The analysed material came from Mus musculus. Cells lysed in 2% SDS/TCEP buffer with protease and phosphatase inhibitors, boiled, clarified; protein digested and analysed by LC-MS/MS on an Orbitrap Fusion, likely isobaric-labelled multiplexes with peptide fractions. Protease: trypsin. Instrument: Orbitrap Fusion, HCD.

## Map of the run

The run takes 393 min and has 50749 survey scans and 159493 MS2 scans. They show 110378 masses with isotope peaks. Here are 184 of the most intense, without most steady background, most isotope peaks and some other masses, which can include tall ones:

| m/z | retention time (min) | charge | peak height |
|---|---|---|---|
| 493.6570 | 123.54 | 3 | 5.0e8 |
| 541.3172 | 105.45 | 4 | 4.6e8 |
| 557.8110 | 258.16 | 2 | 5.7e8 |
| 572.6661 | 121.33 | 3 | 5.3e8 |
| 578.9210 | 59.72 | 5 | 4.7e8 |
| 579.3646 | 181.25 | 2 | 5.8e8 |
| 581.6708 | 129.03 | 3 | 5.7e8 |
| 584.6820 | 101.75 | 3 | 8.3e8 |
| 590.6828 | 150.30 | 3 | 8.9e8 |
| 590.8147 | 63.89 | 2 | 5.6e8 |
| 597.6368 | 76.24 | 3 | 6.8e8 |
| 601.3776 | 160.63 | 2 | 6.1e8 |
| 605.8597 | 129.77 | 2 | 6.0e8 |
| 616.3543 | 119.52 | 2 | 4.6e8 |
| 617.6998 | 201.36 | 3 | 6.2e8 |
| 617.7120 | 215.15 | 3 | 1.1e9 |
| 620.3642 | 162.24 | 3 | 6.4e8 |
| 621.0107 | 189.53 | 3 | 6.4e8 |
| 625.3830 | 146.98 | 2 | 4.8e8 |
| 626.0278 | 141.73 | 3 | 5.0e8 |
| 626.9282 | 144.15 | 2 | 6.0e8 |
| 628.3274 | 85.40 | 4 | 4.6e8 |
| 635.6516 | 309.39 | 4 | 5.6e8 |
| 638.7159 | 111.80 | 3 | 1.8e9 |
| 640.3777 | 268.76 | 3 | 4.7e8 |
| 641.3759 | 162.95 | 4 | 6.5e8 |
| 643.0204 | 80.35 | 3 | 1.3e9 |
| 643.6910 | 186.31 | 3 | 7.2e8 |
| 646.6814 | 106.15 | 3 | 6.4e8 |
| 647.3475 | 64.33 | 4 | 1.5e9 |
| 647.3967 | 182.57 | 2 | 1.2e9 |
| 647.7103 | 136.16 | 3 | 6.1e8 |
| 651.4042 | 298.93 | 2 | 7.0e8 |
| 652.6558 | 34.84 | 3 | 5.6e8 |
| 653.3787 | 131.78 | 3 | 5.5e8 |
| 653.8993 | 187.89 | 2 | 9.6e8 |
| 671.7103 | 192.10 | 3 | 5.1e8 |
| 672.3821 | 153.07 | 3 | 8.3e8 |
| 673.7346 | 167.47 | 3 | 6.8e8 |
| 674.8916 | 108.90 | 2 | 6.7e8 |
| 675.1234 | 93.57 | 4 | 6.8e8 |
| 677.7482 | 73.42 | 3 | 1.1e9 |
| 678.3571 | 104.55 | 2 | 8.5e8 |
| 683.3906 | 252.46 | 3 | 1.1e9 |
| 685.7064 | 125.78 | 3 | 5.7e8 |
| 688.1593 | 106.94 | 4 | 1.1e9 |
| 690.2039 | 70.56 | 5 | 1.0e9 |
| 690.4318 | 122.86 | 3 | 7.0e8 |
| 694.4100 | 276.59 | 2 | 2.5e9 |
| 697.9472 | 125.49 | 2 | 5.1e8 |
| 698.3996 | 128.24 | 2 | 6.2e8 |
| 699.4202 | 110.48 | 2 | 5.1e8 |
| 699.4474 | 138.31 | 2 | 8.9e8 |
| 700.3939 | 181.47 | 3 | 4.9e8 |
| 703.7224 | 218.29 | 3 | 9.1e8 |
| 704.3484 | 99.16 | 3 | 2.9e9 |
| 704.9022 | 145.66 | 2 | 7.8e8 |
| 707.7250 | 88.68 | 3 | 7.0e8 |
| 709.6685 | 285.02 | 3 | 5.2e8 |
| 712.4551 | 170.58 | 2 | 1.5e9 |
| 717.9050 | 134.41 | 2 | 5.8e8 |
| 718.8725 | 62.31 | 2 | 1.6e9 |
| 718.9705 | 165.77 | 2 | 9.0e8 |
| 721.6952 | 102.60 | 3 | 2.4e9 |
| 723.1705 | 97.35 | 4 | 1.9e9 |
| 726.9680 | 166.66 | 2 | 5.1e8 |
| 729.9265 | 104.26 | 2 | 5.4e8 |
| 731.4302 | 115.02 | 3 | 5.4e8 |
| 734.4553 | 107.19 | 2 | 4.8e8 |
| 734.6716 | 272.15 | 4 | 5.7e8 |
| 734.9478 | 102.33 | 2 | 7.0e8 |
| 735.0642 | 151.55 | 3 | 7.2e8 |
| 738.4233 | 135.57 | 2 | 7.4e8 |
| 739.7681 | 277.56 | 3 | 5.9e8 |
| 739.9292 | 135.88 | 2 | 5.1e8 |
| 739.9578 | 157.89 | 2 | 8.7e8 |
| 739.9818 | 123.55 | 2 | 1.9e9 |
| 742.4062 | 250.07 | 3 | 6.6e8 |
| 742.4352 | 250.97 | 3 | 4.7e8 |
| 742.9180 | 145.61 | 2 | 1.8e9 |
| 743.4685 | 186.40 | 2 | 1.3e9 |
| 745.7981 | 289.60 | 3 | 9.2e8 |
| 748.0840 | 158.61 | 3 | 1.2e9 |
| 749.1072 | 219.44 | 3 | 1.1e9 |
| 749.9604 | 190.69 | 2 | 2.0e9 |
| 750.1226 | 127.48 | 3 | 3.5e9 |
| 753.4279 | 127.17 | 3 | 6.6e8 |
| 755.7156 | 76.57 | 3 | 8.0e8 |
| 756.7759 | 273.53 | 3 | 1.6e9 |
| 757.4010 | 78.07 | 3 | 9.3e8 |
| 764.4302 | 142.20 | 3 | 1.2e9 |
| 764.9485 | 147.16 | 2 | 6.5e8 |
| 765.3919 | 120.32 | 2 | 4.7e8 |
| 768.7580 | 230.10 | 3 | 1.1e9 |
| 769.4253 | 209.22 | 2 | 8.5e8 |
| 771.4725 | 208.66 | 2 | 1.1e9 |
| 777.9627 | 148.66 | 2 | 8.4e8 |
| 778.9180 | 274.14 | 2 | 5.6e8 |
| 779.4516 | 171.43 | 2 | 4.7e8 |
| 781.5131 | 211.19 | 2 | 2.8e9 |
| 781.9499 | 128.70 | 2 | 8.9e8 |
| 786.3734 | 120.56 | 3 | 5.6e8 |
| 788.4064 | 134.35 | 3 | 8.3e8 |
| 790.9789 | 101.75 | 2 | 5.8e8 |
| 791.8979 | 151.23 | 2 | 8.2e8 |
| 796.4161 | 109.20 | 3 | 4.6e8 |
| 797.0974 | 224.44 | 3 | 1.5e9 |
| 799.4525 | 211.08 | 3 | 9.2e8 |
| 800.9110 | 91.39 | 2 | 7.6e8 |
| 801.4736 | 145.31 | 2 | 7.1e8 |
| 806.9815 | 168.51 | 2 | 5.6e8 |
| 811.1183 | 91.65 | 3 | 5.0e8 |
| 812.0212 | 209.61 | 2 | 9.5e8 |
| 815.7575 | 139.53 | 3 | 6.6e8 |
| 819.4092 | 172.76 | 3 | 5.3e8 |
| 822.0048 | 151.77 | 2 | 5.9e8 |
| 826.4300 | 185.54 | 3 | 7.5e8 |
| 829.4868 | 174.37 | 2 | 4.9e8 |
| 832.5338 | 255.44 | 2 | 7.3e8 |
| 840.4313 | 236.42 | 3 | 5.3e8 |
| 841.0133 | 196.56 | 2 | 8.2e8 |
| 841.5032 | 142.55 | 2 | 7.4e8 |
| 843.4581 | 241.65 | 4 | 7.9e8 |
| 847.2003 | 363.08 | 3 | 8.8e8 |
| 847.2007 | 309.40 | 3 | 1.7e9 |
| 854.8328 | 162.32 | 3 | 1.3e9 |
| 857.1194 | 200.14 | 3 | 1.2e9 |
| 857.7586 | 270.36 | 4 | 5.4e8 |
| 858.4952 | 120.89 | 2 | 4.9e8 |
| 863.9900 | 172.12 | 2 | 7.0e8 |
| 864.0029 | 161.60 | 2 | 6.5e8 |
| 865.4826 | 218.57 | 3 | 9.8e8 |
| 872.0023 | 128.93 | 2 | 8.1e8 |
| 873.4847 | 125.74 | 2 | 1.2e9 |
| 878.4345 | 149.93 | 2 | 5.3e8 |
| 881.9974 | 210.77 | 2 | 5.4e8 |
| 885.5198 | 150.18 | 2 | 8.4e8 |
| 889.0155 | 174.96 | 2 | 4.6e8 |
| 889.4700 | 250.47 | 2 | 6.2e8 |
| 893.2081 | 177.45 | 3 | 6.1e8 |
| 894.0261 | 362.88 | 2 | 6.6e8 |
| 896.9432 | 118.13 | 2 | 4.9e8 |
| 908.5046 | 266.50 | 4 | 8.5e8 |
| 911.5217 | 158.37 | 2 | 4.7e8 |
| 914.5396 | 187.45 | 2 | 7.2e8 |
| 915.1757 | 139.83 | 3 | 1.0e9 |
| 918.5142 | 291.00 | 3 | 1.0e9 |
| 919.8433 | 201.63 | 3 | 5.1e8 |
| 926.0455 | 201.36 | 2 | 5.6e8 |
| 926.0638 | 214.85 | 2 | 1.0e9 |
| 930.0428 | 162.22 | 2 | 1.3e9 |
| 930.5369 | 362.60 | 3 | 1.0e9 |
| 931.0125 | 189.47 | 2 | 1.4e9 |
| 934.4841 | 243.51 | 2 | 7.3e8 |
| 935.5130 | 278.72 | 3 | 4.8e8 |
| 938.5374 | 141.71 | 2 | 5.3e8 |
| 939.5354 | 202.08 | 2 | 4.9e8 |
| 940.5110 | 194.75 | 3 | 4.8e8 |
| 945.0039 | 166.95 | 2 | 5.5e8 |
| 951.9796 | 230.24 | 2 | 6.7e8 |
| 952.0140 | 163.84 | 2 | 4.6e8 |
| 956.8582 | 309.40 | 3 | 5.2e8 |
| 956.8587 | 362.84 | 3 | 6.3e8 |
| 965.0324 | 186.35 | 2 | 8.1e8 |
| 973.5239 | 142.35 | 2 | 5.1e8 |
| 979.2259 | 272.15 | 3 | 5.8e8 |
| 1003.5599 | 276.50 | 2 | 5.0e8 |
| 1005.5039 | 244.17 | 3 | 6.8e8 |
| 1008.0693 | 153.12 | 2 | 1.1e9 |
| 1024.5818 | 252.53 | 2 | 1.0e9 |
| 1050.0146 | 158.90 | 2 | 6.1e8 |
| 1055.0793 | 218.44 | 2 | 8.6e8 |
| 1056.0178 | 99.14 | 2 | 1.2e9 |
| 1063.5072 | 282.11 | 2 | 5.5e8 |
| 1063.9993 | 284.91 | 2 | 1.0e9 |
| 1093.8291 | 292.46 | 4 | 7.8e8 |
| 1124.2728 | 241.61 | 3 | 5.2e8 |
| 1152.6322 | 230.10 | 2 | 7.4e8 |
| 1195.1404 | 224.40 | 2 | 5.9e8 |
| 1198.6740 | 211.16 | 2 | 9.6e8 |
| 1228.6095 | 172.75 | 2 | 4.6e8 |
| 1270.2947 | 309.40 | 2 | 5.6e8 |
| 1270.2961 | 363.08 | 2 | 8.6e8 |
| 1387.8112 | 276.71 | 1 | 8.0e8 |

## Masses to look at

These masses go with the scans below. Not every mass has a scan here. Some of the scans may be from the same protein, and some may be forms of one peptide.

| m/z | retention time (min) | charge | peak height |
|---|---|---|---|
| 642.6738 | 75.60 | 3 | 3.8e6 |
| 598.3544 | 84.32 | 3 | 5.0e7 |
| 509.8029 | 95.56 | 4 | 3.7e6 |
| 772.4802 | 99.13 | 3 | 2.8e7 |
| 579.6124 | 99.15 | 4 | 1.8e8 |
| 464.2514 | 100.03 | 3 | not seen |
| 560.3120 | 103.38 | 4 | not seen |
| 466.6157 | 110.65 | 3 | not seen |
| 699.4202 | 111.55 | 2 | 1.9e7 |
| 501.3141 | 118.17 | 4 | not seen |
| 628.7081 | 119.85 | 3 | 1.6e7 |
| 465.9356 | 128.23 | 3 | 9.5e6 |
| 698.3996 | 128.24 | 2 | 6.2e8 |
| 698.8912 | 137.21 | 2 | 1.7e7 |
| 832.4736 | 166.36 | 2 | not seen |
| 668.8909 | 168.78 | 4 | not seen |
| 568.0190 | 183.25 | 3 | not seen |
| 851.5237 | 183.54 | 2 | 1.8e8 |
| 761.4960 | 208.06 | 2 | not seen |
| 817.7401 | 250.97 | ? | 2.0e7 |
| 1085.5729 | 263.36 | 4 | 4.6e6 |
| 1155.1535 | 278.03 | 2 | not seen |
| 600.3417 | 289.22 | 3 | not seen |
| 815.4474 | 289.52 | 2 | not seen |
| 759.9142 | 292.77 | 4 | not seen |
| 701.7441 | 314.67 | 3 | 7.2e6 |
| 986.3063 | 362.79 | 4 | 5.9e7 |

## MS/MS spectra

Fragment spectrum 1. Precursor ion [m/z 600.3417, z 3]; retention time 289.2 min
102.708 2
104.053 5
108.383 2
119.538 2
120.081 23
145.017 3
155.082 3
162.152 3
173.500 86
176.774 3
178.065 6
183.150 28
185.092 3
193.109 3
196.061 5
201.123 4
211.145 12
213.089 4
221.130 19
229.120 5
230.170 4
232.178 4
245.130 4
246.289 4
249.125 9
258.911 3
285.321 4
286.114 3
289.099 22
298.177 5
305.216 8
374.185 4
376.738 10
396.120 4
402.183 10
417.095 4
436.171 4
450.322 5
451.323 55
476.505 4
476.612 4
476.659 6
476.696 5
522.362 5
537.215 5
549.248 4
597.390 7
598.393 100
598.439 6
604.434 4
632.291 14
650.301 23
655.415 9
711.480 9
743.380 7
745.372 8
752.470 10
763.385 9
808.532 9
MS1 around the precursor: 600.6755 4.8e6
Ions assigned:
- imm. F, 120.081
- PI-CO internal, 183.150
- DP-CO internal, 185.092
- LD-CO internal, 201.123
- PI internal, 211.145
- DP internal, 213.089
- a2, 221.130
- LD internal, 229.120
- b2, 249.125
- C[Carbamidomethyl]Q internal, 289.099
- whole tag, 305.216
- C[Carbamidomethyl]QL internal, 402.183
- FC[Carbamidomethyl]Q internal, 436.171
- y1, 451.323
- b4, 537.215
- y2, 598.393
- b5-H2O, 632.291
- b5, 650.301
- y3, 711.480
- b6-H2O, 745.372
- b6, 763.385
- y4, 808.532
Best candidate: TFC[Carbamidomethyl]QLILDPIFK[TMTpro] 99%

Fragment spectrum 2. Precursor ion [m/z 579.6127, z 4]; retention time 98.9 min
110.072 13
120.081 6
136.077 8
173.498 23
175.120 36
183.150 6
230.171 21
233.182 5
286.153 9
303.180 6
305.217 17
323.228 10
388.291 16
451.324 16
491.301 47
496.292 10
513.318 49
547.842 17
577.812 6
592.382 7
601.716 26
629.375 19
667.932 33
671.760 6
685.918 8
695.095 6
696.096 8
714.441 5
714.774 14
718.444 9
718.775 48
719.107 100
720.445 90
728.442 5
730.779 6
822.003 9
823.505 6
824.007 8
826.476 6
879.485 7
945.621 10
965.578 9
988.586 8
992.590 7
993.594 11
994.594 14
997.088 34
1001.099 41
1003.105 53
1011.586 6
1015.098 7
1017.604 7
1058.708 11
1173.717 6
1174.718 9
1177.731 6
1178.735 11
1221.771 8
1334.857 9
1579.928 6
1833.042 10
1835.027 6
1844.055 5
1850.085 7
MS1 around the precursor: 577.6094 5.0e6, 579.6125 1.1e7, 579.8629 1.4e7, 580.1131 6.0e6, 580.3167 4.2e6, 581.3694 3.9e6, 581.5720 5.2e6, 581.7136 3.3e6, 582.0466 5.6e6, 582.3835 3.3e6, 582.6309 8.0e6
Ions assigned:
- imm. Y, 136.077
- y1, 175.120
- y2-NH3, 286.153
- y2, 303.180
- whole tag, 305.217
- b3++, 491.301
- y4-NH3, 496.292
- y4, 513.318
- b4++, 547.842
- b7+++, 601.716
- b5++, 629.375
- y8++, 667.932
- b9+++, 671.760
- b6++, 685.918
- y5, 945.621
- y6, 1058.708
- y7, 1221.771
- y8, 1334.857
Best candidate: [TMTpro]-K[TMTpro]EDLYLK[TMTpro]PIQR 99%

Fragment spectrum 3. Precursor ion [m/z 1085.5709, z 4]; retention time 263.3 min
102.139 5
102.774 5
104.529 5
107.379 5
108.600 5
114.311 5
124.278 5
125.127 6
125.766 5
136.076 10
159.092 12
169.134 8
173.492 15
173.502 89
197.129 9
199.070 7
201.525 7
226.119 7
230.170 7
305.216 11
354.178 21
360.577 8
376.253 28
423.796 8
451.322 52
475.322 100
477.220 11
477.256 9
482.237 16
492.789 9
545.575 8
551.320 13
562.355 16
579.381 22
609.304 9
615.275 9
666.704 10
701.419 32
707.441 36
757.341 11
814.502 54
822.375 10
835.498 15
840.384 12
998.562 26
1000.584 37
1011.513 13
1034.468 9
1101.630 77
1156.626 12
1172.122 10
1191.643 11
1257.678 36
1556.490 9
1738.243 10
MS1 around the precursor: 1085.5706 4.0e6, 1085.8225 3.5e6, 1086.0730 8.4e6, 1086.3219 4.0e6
Ions assigned:
- imm. Y, 136.076
- imm. W, 159.092
- VP-CO internal, 169.134
- VP internal, 197.129
- PAG internal, 226.119
- whole tag, 305.216
- PAGQ internal, 354.178
- b1, 376.253
- y1, 451.322
- b2, 475.322
- PAGQQ internal, 482.237
- PVLGPS internal, 551.320
- y2-NH3, 562.355
- y2, 579.381
- b4, 701.419
- y3, 707.441
- b5, 814.502
- y4, 835.498
- y5, 998.562
- b6, 1000.584
- b7, 1101.630
- y7, 1156.626
- y8, 1257.678
Best candidate: [TMTpro]-AVPEIWTPAGQQSSTTPVLGPSSTANSITASYQQQK[TMTpro] 90%

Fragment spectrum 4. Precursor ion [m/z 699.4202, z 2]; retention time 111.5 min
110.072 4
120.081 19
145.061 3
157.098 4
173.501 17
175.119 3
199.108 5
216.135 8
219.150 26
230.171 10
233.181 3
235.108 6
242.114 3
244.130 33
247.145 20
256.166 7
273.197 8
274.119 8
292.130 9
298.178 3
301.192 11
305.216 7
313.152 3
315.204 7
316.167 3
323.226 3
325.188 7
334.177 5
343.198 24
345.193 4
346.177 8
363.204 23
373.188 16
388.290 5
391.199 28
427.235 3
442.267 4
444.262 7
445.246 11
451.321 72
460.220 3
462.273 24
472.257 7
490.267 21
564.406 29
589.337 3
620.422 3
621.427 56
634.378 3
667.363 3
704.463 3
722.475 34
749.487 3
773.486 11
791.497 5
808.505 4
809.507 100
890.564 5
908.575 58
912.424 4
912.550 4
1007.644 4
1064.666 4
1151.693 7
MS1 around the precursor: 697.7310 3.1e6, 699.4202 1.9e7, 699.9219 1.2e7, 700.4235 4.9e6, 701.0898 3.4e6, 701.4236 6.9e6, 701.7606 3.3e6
Ions assigned:
- imm. F, 120.081
- SG internal, 145.061
- GV internal, 157.098
- a2, 219.150
- FS internal, 235.108
- SGV internal, 244.130
- b2, 247.145
- GVV internal, 256.166
- FSG-H2O internal, 274.119
- FSG internal, 292.130
- whole tag, 305.216
- b3-H2O, 316.167
- b3, 334.177
- SGVV internal, 343.198
- a4, 363.204
- b4-H2O, 373.188
- b4, 391.199
- y1, 451.321
- a5, 462.273
- b5-H2O, 472.257
- b5, 490.267
- y2, 564.406
- b6, 589.337
- y3, 621.427
- y4-H2O, 704.463
- y4, 722.475
- y5-H2O, 791.497
- y5, 809.507
- y6-H2O, 890.564
- y6, 908.575
- y7, 1007.644
- y8, 1064.666
- y9, 1151.693
Best candidate: VFSGVVSTGLK[TMTpro] 99%

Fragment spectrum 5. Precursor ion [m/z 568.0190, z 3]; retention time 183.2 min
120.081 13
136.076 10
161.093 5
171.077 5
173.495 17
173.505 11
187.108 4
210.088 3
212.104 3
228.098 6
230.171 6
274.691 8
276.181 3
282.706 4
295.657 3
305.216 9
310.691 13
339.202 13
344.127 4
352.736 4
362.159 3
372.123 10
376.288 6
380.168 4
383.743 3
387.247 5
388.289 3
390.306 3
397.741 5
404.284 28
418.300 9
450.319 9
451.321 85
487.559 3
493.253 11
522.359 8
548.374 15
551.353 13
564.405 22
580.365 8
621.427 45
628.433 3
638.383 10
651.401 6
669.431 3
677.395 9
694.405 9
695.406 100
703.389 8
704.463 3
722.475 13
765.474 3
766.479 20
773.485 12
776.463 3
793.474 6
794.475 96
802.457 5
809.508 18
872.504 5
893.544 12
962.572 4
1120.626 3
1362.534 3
Compared with scan 4, the neutral mass is about 304.21 Da heavier. Recurring here: scan 4's y1, y2, y3, y4 and y5. Moved by the same mass: that scan's b2 to 551.353, b3 to 638.383, b4 to 695.406, b5 to 794.475, b6 to 893.544.
Ions assigned:
- imm. F, 120.081
- VS internal, 187.108
- y2++, 282.706
- whole tag, 305.216
- y4-H2O++, 352.736
- a1, 376.288
- b1, 404.284
- y1, 451.321
- b2, 551.353
- y2, 564.405
- y3, 621.427
- b3, 638.383
- b4-H2O, 677.395
- b4, 695.406
- y4-H2O, 704.463
- y4, 722.475
- a5, 766.479
- b5-H2O, 776.463
- b5, 794.475
- y5, 809.508
- b6, 893.544
- b7-H2O, 962.572
- b9-H2O, 1120.626
Best candidate: [TMTpro]-VFSGVVSTGLK[TMTpro] 99%

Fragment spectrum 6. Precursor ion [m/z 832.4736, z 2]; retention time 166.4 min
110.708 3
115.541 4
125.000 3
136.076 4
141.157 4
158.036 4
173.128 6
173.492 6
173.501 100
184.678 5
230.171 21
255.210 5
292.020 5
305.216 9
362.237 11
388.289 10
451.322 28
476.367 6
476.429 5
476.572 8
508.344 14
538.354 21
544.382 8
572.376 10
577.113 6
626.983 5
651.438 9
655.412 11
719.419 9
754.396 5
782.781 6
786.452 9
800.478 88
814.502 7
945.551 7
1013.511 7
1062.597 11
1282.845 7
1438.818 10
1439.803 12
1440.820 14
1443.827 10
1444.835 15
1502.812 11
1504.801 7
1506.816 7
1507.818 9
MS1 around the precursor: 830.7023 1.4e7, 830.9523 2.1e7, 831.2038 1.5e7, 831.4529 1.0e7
Ions assigned:
- imm. Y, 136.076
- whole tag, 305.216
- b1, 362.237
- y1, 451.322
- y2, 538.354
- a3, 544.382
- b3, 572.376
- y3, 651.438
- b4-CH4SO, 655.412
- b5-CH4SO, 786.452
- precursor-CH4SO++, 800.478
- y4, 814.502
- y5, 945.551
- b6, 1013.511
- b7-CH4SO, 1062.597
Best candidate: [TMTpro]-GPLM[Oxidation]MYISK[TMTpro] 98%

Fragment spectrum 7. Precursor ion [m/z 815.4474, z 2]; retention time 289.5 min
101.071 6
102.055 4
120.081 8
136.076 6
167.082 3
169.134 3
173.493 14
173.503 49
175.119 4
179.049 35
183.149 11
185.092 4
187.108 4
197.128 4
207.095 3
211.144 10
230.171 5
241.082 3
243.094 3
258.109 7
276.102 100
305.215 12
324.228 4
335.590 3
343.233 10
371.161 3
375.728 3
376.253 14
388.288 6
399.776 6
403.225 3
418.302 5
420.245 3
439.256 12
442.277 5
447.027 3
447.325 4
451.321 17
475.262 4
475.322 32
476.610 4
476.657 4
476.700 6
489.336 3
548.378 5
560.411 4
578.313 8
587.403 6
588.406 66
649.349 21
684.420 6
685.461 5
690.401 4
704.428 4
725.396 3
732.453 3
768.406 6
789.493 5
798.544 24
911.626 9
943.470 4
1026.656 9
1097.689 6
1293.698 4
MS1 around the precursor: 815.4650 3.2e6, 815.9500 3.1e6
Ions assigned:
- imm. Q, 101.071
- imm. E, 102.055
- y1, 179.049
- LP-CO internal, 183.149
- LP internal, 211.144
- QE internal, 258.109
- y2, 276.102
- whole tag, 305.215
- LPL internal, 324.228
- b1, 376.253
- PLLD internal, 439.256
- a2, 447.325
- b2, 475.322
- a3, 560.411
- b3, 588.406
- b4, 685.461
- b5, 798.544
- b6, 911.626
- b7, 1026.656
- b8, 1097.689
Best candidate: [TMTpro]-AVLPLLDAQEPC[Carbamidomethyl] 99%

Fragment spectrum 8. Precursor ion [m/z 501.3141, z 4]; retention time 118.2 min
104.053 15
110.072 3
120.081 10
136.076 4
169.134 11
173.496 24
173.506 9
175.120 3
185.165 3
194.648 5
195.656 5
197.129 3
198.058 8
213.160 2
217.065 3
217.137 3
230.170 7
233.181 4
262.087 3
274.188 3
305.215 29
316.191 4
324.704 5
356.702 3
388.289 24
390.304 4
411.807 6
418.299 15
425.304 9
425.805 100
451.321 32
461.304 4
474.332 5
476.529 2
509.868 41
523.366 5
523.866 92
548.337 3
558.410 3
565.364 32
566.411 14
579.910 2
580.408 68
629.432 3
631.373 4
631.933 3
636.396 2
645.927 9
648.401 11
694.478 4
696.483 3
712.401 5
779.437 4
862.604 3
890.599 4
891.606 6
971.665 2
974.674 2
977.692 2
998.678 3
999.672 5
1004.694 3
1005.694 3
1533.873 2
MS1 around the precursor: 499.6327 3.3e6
Ions assigned:
- imm. M, 104.053
- PV-CO internal, 169.134
- VL-CO internal, 185.165
- PV internal, 197.129
- VL internal, 213.160
- M[Oxidation]N internal, 262.087
- whole tag, 305.215
- y3-CH4SO++, 324.704
- y3++, 356.702
- a1, 390.304
- b1, 418.299
- b2++, 425.805
- y1, 451.321
- b3++, 474.332
- b4++, 523.866
- y2-NH3, 548.337
- y2, 565.364
- b5++, 580.408
- K[TMTpro]PV internal, 629.432
- b6++, 645.927
- y3-CH4SO, 648.401
- y3, 712.401
- y4-CH4SO, 779.437
Best candidate: [TMTpro]-IK[TMTpro]PVLMM[Oxidation]NK[TMTpro] 99%

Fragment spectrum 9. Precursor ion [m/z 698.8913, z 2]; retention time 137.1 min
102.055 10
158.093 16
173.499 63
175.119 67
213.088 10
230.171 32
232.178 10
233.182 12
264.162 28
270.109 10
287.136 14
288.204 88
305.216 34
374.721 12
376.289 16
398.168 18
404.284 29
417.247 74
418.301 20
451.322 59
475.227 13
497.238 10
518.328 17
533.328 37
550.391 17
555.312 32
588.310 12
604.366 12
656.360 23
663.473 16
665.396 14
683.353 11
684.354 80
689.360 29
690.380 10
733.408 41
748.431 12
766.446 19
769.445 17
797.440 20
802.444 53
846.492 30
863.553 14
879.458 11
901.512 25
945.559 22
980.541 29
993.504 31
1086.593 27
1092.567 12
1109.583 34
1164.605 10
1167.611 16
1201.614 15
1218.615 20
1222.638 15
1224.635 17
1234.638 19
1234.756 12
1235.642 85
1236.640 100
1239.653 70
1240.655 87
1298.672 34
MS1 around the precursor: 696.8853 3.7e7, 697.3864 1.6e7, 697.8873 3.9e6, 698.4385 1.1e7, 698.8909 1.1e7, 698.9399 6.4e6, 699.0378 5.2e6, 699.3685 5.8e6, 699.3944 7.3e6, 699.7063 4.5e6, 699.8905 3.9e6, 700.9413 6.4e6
Ions assigned:
- y1-NH3, 158.093
- y1, 175.119
- y2, 288.204
- whole tag, 305.216
- a1, 376.289
- b1, 404.284
- y3, 417.247
- b2, 518.328
- b3, 665.396
- precursor-NH3++, 690.380
- b4-H2O, 748.431
- b4, 766.446
- y7, 879.458
- b6, 980.541
- y8, 993.504
- b7-NH3, 1092.567
- b7, 1109.583
Best candidate: [TMTpro]-VNFTVDQ[Deamidated]IR 99%

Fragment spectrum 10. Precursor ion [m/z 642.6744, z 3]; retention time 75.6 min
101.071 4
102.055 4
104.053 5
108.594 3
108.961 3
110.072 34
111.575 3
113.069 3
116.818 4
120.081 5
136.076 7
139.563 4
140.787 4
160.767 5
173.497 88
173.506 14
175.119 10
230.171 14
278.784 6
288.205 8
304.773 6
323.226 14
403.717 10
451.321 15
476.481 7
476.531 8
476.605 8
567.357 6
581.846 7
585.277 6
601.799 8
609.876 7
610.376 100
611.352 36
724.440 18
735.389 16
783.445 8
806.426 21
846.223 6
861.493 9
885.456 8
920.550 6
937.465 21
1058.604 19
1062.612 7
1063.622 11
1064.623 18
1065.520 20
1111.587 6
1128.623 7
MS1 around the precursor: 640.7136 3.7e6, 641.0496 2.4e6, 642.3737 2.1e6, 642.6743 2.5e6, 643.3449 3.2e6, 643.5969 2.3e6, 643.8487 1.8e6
Ions assigned:
- imm. Q, 101.071
- imm. E, 102.055
- imm. M, 104.053
- imm. H, 110.072
- y1, 451.321
- b8++, 601.799
- y2, 611.352
- y3, 724.440
- b4, 735.389
- b5, 806.426
- y4, 861.493
- b6, 937.465
- b7, 1065.520
Best candidate: [TMTpro]-TAEEAMQHIC[Carbamidomethyl]K[TMTpro] 99%

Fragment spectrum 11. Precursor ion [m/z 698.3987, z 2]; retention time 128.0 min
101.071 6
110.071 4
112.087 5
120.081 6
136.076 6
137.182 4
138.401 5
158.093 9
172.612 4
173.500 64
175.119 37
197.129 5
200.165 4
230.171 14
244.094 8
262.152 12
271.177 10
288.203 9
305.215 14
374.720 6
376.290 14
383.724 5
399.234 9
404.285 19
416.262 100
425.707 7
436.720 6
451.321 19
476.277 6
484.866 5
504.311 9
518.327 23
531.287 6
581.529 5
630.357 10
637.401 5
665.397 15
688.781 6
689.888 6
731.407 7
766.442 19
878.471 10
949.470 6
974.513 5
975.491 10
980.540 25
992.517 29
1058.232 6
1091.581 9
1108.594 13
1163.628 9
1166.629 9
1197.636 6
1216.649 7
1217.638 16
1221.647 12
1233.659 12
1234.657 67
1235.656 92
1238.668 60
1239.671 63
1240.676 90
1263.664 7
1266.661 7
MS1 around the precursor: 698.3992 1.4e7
Relative to scan 9, this peptide measures about 0.99 Da lighter. Recurring here: scan 9's b1, b2, b3, b4, b6, y1 and y2. Shifted by that mass: that scan's b7 to 1108.594, y3 to 416.262, y7 to 878.471, y8 to 992.517.
Ions assigned:
- imm. Q, 101.071
- imm. R-NH3, 112.087
- imm. F, 120.081
- y1-NH3, 158.093
- y1, 175.119
- y2-NH3, 271.177
- y2, 288.203
- whole tag, 305.215
- a1, 376.290
- y3-NH3, 399.234
- b1, 404.285
- y3, 416.262
- b2, 518.327
- y4, 531.287
- y5, 630.357
- a3, 637.401
- b3, 665.397
- precursor-NH3++, 689.888
- y6, 731.407
- b4, 766.442
- y7, 878.471
- y8-H2O, 974.513
- y8-NH3, 975.491
- b6, 980.540
- y8, 992.517
- b7-NH3, 1091.581
- b7, 1108.594
Best candidate: [TMTpro]-VNFTVDQIR 99%

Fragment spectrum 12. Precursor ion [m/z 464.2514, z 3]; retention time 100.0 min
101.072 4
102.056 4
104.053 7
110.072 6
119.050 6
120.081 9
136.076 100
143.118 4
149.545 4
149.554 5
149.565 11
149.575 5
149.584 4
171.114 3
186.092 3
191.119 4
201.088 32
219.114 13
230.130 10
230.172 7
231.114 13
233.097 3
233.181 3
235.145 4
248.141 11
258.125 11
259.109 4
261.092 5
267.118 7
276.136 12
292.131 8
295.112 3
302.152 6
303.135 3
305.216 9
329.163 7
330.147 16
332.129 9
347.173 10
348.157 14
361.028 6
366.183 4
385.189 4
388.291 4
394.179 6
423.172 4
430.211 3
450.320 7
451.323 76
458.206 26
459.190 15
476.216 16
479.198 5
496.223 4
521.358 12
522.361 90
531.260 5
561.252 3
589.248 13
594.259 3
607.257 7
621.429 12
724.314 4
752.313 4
Ions assigned:
- a1, 101.072
- imm. E, 102.056
- imm. M, 104.053
- imm. F, 120.081
- imm. Y, 136.076
- VA-CO internal, 143.118
- VA internal, 171.114
- FA-CO internal, 191.119
- AE internal, 201.088
- FA internal, 219.114
- EM-CO internal, 233.097
- a2, 248.141
- b2-H2O, 258.125
- b2-NH3, 259.109
- EM internal, 261.092
- MY-CO internal, 267.118
- b2, 276.136
- MY internal, 295.112
- whole tag, 305.216
- b3-H2O, 329.163
- b3-NH3, 330.147
- AEM internal, 332.129
- b3, 347.173
- FAE internal, 348.157
- MYV internal, 394.179
- y1, 451.323
- b4-H2O, 458.206
- b4-NH3, 459.190
- b4, 476.216
- FAEM internal, 479.198
- y2, 522.361
- b5-H2O, 589.248
- b5, 607.257
- y3, 621.429
- b6-H2O, 752.313
Best candidate: QFAEMYVAK[TMTpro] 99%

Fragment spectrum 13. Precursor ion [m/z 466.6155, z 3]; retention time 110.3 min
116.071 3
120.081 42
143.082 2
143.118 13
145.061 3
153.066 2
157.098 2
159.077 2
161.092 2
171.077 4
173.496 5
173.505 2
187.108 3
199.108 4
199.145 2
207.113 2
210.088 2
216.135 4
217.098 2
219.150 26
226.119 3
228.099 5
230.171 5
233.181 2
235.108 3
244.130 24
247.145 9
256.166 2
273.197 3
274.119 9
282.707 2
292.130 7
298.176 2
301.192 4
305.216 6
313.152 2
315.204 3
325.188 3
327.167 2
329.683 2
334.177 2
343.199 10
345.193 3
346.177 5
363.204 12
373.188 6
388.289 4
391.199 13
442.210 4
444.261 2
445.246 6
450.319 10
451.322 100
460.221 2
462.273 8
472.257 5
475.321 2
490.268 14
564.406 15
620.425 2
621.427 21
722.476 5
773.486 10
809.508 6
The same neutral mass as scan 4, in a different charge state. The peaks in common include that scan's b3, b4, b5, y1, y2, y3, y4 and y5.
Ions assigned:
- imm. F, 120.081
- SG internal, 145.061
- GV internal, 157.098
- TG internal, 159.077
- VS internal, 187.108
- VV internal, 199.145
- FS-CO internal, 207.113
- FS-H2O internal, 217.098
- a2, 219.150
- SGV-H2O internal, 226.119
- FS internal, 235.108
- SGV internal, 244.130
- b2, 247.145
- GVV internal, 256.166
- FSG-H2O internal, 274.119
- y2++, 282.707
- FSG internal, 292.130
- whole tag, 305.216
- b3, 334.177
- SGVV internal, 343.199
- a4, 363.204
- b4-H2O, 373.188
- b4, 391.199
- y1, 451.322
- a5, 462.273
- b5-H2O, 472.257
- b5, 490.268
- y2, 564.406
- y3, 621.427
- y4, 722.476
- y5, 809.508
Best candidate: VFSGVVSTGLK[TMTpro] 99%

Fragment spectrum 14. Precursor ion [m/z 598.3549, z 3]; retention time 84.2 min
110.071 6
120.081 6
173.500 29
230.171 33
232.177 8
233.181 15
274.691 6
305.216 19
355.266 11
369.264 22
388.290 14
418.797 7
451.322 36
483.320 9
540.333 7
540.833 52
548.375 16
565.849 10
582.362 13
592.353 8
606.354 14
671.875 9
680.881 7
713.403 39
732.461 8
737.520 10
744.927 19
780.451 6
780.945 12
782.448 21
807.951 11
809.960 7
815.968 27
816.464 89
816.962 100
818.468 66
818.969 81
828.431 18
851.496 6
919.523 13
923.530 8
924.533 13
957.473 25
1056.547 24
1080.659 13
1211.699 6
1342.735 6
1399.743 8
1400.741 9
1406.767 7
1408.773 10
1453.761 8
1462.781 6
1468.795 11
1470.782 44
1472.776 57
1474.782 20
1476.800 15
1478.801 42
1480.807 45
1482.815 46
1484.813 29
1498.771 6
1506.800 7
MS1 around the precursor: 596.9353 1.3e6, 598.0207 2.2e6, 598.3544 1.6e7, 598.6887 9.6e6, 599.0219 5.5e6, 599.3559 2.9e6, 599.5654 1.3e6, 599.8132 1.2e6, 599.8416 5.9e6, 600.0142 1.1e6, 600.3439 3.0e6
Ions assigned:
- whole tag, 305.216
- b1++, 369.264
- b2++, 418.797
- y1, 451.322
- b3++, 483.320
- b4++, 540.833
- y2, 582.362
- precursor-H2O+++, 592.353
- b5++, 606.354
- b6++, 671.875
- y3, 713.403
- b1, 737.520
- y4, 828.431
- y5, 957.473
- y6, 1056.547
- b4, 1080.659
- b5, 1211.699
- b6, 1342.735
Best candidate: [TMTpro]-K[TMTpro]VEDMMK[TMTpro] 99%

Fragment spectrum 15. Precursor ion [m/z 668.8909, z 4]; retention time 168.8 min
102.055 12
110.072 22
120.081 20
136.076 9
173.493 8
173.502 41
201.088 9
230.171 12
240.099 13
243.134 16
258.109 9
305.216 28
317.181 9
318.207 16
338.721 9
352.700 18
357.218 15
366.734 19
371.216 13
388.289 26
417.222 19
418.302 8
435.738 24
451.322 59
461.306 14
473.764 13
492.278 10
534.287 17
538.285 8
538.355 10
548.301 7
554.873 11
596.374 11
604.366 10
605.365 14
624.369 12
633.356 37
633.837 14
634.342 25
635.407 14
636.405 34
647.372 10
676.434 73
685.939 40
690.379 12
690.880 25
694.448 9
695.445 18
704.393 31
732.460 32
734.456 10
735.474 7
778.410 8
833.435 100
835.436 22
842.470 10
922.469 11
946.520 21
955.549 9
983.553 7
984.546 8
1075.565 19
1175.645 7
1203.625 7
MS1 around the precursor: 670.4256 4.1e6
Ions assigned:
- imm. E, 102.055
- imm. Y, 136.076
- AE internal, 201.088
- EQ-H2O internal, 240.099
- EL internal, 243.134
- EQ internal, 258.109
- whole tag, 305.216
- y3++, 338.721
- y1, 451.322
- b2, 534.287
- y4++, 554.873
- YK[TMTpro] internal, 596.374
- a3, 605.365
- b3, 633.356
- y5++, 636.405
- y3, 676.434
- y6++, 685.939
- VYK[TMTpro] internal, 695.445
- b4, 704.393
- y7++, 735.474
- b5, 833.435
- b6, 946.520
- b7, 1075.565
- b8, 1203.625
Best candidate: [TMTpro]-DNVAELEQVVYK[TMTpro]PQK[TMTpro] 99%

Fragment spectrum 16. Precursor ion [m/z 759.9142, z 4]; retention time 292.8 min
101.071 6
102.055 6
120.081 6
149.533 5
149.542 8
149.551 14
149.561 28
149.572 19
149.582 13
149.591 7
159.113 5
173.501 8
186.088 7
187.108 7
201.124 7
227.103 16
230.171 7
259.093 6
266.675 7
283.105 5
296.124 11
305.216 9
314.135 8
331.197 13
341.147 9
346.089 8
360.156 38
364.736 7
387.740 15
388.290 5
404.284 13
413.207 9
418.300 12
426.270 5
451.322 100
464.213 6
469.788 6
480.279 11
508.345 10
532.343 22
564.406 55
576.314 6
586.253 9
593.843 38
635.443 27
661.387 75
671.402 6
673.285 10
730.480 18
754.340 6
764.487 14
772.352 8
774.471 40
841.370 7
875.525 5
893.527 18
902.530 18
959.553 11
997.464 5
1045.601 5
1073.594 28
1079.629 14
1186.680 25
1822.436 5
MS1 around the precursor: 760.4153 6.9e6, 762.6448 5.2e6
Ions assigned:
- imm. Q, 101.071
- imm. E, 102.055
- imm. F, 120.081
- SV-CO internal, 159.113
- QG internal, 186.088
- SV internal, 187.108
- PE internal, 227.103
- EE internal, 259.093
- PES-H2O internal, 296.124
- whole tag, 305.216
- PES internal, 314.135
- PFD internal, 360.156
- b1, 404.284
- PESV internal, 413.207
- y1, 451.322
- b2, 532.343
- y2, 564.406
- PFDPE internal, 586.253
- y3, 635.443
- b3, 661.387
- PFDPES internal, 673.285
- y4, 764.487
- b4, 774.471
- y5-H2O, 875.525
- y5, 893.527
- b5, 902.530
- b6, 959.553
- a7, 1045.601
- b7, 1073.594
- y7, 1079.629
- b8, 1186.680
Best candidate: [TMTpro]-VQELQGNLPFDPESVSVEEALK[TMTpro] 99%

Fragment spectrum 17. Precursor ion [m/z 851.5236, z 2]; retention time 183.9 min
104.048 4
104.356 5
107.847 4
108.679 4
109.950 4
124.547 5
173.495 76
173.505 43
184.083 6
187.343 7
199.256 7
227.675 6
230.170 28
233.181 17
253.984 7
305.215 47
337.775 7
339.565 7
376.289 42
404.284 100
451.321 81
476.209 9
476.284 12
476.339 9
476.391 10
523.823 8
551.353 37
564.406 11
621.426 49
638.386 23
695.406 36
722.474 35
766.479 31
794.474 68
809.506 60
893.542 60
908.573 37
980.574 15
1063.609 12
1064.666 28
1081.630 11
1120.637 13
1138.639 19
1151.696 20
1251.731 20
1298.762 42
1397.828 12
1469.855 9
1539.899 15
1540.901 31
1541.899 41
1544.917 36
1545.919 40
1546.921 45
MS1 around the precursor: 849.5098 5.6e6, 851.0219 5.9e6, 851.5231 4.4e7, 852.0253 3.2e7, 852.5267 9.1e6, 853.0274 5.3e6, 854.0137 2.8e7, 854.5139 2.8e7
Same neutral mass as scan 5, at another charge. Recurring here: that scan's b4, b5, b6, y1, y2, y3, y4 and y5.
Ions assigned:
- whole tag, 305.215
- a1, 376.289
- b1, 404.284
- y1, 451.321
- b2, 551.353
- y2, 564.406
- y3, 621.426
- b3, 638.386
- b4, 695.406
- y4, 722.474
- a5, 766.479
- b5, 794.474
- y5, 809.506
- b6, 893.542
- y6, 908.573
- b7, 980.574
- b8-H2O, 1063.609
- y8, 1064.666
- b8, 1081.630
- b9-H2O, 1120.637
- b9, 1138.639
- y9, 1151.696
- b10, 1251.731
- y10, 1298.762
Best candidate: [TMTpro]-VFSGVVSTGLK[TMTpro] 99%

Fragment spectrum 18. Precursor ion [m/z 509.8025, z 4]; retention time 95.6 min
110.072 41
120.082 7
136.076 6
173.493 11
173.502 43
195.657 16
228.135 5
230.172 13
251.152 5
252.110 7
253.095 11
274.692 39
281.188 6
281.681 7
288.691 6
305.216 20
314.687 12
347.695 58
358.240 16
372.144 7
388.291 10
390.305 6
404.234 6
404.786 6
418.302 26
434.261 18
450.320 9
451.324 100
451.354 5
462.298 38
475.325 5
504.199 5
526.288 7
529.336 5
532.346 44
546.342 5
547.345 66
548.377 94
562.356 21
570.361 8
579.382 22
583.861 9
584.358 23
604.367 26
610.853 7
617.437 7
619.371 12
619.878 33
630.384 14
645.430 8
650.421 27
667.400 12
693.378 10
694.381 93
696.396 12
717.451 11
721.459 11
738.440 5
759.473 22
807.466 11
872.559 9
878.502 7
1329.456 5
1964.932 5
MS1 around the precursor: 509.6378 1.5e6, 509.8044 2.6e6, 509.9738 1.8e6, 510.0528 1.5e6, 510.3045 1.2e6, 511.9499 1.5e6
Ions assigned:
- imm. H, 110.072
- y2++, 274.692
- whole tag, 305.216
- a1, 390.305
- b1, 418.302
- y1, 451.324
- HDHN internal, 504.199
- y6++, 526.288
- b2, 532.346
- y2, 548.377
- b8-NH3++, 610.853
- a3, 617.437
- b8++, 619.371
- b3, 645.430
- y9++, 696.396
- b4, 759.473
- b5, 872.559
Best candidate: [TMTpro]-INLNLIHDHNPK[TMTpro] 99%
Probably co-isolated: [TMTpro]-EIM[Oxidation]IAAQK[TMTpro], 3+, precursor 509.97. Ions: b2 547.345, y2 579.382, y3 650.421, b3 694.381, y4 721.459, b4 807.466, b5 878.502

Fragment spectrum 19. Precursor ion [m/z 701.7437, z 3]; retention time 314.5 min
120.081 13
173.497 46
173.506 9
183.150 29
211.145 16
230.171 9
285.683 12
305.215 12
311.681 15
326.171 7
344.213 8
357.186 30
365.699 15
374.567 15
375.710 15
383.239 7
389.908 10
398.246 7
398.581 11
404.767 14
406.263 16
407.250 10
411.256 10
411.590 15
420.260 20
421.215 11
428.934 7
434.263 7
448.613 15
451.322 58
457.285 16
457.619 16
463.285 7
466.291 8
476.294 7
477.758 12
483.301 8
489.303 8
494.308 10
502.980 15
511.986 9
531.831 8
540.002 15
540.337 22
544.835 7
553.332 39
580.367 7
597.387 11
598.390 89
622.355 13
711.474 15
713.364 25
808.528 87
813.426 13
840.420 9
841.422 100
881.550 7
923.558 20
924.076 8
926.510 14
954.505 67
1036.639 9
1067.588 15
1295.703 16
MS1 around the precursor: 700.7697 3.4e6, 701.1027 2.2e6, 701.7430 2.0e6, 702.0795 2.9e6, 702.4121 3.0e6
Relative to scan 1, the neutral mass is about 304.21 Da heavier. The peaks in common include that scan's y1, y2, y3 and y4. Shifted by that mass: that scan's b2 to 553.332, b4 to 841.422, b5 to 954.505, b6 to 1067.588.
Ions assigned:
- imm. F, 120.081
- PI-CO internal, 183.150
- PI internal, 211.145
- whole tag, 305.215
- LDP internal, 326.171
- y4++, 404.767
- b1, 406.263
- y1, 451.322
- b2, 553.332
- y2, 598.390
- y3, 711.474
- b3, 713.364
- y4, 808.528
- a4, 813.426
- b4, 841.422
- y5, 923.558
- a5, 926.510
- b5, 954.505
- y6, 1036.639
- b6, 1067.588
- b8, 1295.703
Best candidate: [TMTpro]-TFC[Carbamidomethyl]QLILDPIFK[TMTpro] 99%

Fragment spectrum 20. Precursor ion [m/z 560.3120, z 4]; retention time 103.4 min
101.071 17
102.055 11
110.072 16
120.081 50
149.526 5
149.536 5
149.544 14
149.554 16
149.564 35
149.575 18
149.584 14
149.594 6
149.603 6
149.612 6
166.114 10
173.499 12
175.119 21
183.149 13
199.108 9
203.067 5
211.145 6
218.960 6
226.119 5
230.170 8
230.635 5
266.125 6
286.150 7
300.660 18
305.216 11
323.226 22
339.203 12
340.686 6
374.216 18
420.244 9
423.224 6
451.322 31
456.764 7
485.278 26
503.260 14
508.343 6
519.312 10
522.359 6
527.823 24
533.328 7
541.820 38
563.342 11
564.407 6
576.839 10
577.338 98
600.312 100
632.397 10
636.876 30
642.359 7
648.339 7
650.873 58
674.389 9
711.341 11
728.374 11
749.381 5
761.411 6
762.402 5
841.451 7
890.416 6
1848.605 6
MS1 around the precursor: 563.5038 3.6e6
Ions assigned:
- imm. Q, 101.071
- imm. E, 102.055
- imm. H, 110.072
- imm. F, 120.081
- y1, 175.119
- PL-CO internal, 183.149
- PL internal, 211.145
- QP internal, 226.119
- y2-NH3, 286.150
- y5++, 300.660
- whole tag, 305.216
- PLQ internal, 339.203
- y3, 374.216
- b5++, 456.764
- b6++, 485.278
- y4, 503.260
- b7++, 541.820
- b8++, 577.338
- y5, 600.312
- b9-NH3++, 642.359
- b9++, 650.873
- y6-NH3, 711.341
- y6, 728.374
- y7, 841.451
Best candidate: [TMTpro]-HQTLQGLAFPLQPEAQR 99%

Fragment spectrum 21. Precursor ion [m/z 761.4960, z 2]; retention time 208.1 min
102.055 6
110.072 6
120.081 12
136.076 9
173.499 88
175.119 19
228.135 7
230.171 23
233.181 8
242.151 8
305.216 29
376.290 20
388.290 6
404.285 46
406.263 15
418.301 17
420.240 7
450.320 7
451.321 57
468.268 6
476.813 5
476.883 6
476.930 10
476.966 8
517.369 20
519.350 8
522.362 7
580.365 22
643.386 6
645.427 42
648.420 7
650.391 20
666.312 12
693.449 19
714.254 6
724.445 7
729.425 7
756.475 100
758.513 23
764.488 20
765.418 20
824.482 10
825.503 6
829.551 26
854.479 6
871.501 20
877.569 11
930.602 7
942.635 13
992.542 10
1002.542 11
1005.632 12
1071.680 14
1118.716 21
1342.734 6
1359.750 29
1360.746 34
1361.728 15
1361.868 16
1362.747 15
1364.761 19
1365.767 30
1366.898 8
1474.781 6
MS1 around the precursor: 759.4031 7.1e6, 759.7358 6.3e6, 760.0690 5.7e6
Ions assigned:
- imm. E, 102.055
- whole tag, 305.216
- a1, 376.290
- b1, 404.285
- y1, 451.321
- b2, 517.369
- y2, 580.365
- b3, 645.427
- y3, 693.449
- b4, 758.513
- y4, 764.488
- b5, 829.551
- y5, 877.569
- b6, 942.635
- y6, 1005.632
- b7, 1071.680
- y7, 1118.716
Best candidate: [TMTpro]-VLQLALEK[TMTpro] 99%

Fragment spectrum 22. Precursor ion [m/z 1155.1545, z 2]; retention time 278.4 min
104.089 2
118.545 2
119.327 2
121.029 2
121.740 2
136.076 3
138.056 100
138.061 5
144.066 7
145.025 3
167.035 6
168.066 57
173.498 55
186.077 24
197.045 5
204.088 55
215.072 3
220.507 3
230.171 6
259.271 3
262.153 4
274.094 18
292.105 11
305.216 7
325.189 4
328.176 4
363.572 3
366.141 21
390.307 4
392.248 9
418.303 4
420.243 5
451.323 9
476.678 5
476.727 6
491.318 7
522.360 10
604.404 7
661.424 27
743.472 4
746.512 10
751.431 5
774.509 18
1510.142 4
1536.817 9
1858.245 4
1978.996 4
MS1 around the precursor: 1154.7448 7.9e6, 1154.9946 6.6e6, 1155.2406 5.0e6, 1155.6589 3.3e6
Ions assigned: -
Best candidate: none found

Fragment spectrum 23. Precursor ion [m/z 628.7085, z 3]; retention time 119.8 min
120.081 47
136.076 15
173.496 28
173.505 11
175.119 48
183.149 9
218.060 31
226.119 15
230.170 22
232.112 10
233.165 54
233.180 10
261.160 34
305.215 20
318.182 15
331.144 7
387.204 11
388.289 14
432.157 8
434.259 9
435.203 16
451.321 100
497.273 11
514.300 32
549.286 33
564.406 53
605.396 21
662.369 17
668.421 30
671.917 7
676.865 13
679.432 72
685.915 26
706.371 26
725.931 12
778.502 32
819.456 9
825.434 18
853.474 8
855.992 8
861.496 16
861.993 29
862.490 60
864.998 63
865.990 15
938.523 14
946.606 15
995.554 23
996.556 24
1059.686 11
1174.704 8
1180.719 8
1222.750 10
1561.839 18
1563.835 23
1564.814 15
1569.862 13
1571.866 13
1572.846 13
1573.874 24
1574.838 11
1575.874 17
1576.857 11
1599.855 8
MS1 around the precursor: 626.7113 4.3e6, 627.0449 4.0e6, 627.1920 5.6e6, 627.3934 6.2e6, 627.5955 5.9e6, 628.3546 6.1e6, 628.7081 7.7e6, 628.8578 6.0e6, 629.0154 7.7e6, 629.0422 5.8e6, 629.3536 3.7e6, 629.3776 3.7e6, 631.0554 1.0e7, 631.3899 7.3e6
Ions assigned:
- imm. Y, 136.076
- y1, 175.119
- whole tag, 305.215
- b1, 434.259
- y4-NH3, 497.273
- y4, 514.300
- b2, 549.286
- b3, 662.369
- y8++, 668.421
- b6++, 685.915
- y9++, 725.931
- b4, 825.434
- b5, 938.523
- y5, 946.606
- y6, 1059.686
- y7, 1222.750
Best candidate: [TMTpro]-EDLYLK[TMTpro]PIQ[Deamidated]R 98%

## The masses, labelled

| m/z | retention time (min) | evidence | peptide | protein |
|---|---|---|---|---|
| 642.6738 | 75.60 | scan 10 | [TMTpro]-TAEEAMQHIC[Carbamidomethyl]K[TMTpro] | Rigi |
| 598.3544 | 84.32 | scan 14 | [TMTpro]-K[TMTpro]VEDMMK[TMTpro] | Eef2 |
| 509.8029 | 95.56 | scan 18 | [TMTpro]-INLNLIHDHNPK[TMTpro] | Elp1 |
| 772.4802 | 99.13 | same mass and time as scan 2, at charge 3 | [TMTpro]-K[TMTpro]EDLYLK[TMTpro]PIQR | Eef2 |
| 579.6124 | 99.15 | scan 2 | [TMTpro]-K[TMTpro]EDLYLK[TMTpro]PIQR | Eef2 |
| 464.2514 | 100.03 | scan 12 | QFAEMYVAK[TMTpro] | Eef2 |
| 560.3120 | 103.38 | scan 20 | [TMTpro]-HQTLQGLAFPLQPEAQR | Twf2 |
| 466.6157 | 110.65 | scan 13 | VFSGVVSTGLK[TMTpro] | Eef2 |
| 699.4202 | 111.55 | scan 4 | VFSGVVSTGLK[TMTpro] | Eef2 |
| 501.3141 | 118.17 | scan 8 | [TMTpro]-IK[TMTpro]PVLMM[Oxidation]NK[TMTpro] | Eef2 |
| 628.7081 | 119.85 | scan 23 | [TMTpro]-EDLYLK[TMTpro]PIQ[Deamidated]R | Eef2 |
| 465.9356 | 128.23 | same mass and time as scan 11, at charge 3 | [TMTpro]-VNFTVDQIR | Eef2 |
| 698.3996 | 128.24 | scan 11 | [TMTpro]-VNFTVDQIR | Eef2 |
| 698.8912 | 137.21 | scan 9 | [TMTpro]-VNFTVDQ[Deamidated]IR | Eef2 |
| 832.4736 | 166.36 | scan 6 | [TMTpro]-GPLM[Oxidation]MYISK[TMTpro] | Eef2 |
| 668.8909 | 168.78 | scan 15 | [TMTpro]-DNVAELEQVVYK[TMTpro]PQK[TMTpro] | Rigi |
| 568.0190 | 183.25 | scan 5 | [TMTpro]-VFSGVVSTGLK[TMTpro] | Eef2 |
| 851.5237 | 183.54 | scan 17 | [TMTpro]-VFSGVVSTGLK[TMTpro] | Eef2 |
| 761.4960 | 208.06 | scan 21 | [TMTpro]-VLQLALEK[TMTpro] | Rigi |
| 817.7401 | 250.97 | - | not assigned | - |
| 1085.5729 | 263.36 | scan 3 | [TMTpro]-AVPEIWTPAGQQSSTTPVLGPSSTANSITASYQQQK[TMTpro] | Elp1 |
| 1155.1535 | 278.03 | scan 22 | not assigned | - |
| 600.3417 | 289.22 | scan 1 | TFC[Carbamidomethyl]QLILDPIFK[TMTpro] | Eef2 |
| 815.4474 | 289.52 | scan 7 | [TMTpro]-AVLPLLDAQEPC[Carbamidomethyl] | Twf2 |
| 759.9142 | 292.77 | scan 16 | [TMTpro]-VQELQGNLPFDPESVSVEEALK[TMTpro] | Elp1 |
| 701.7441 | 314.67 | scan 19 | [TMTpro]-TFC[Carbamidomethyl]QLILDPIFK[TMTpro] | Eef2 |
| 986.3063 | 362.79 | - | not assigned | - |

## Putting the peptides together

- Scans 1, 2, 4, 5, 6, 8, 9, 11, 12, 13, 14, 17, 19 and 23: 9 peptides of Elongation factor 2 (Eef2, P58252). These scans cover residues 2-10, 151-159, 227-235, 252-258, 288-299, 392-400, 416-426 and 439-449 of its 858 residues.
- Scans 3, 16 and 18: 3 peptides of Elongator complex protein 1 (Elp1, Q7TT37). These scans cover residues 751-762, 859-880 and 1270-1305 of its 1333 residues.
- Scans 7 and 20: 2 peptides of Twinfilin-2 (Twf2, Q9Z0P5). These scans cover residues 56-67 and 172-188 of its 349 residues.
- Scans 10, 15 and 21: 3 peptides of Antiviral innate immune response receptor RIG-I (Rigi, Q6Q899). These scans cover residues 170-177, 420-430 and 445-459 of its 926 residues.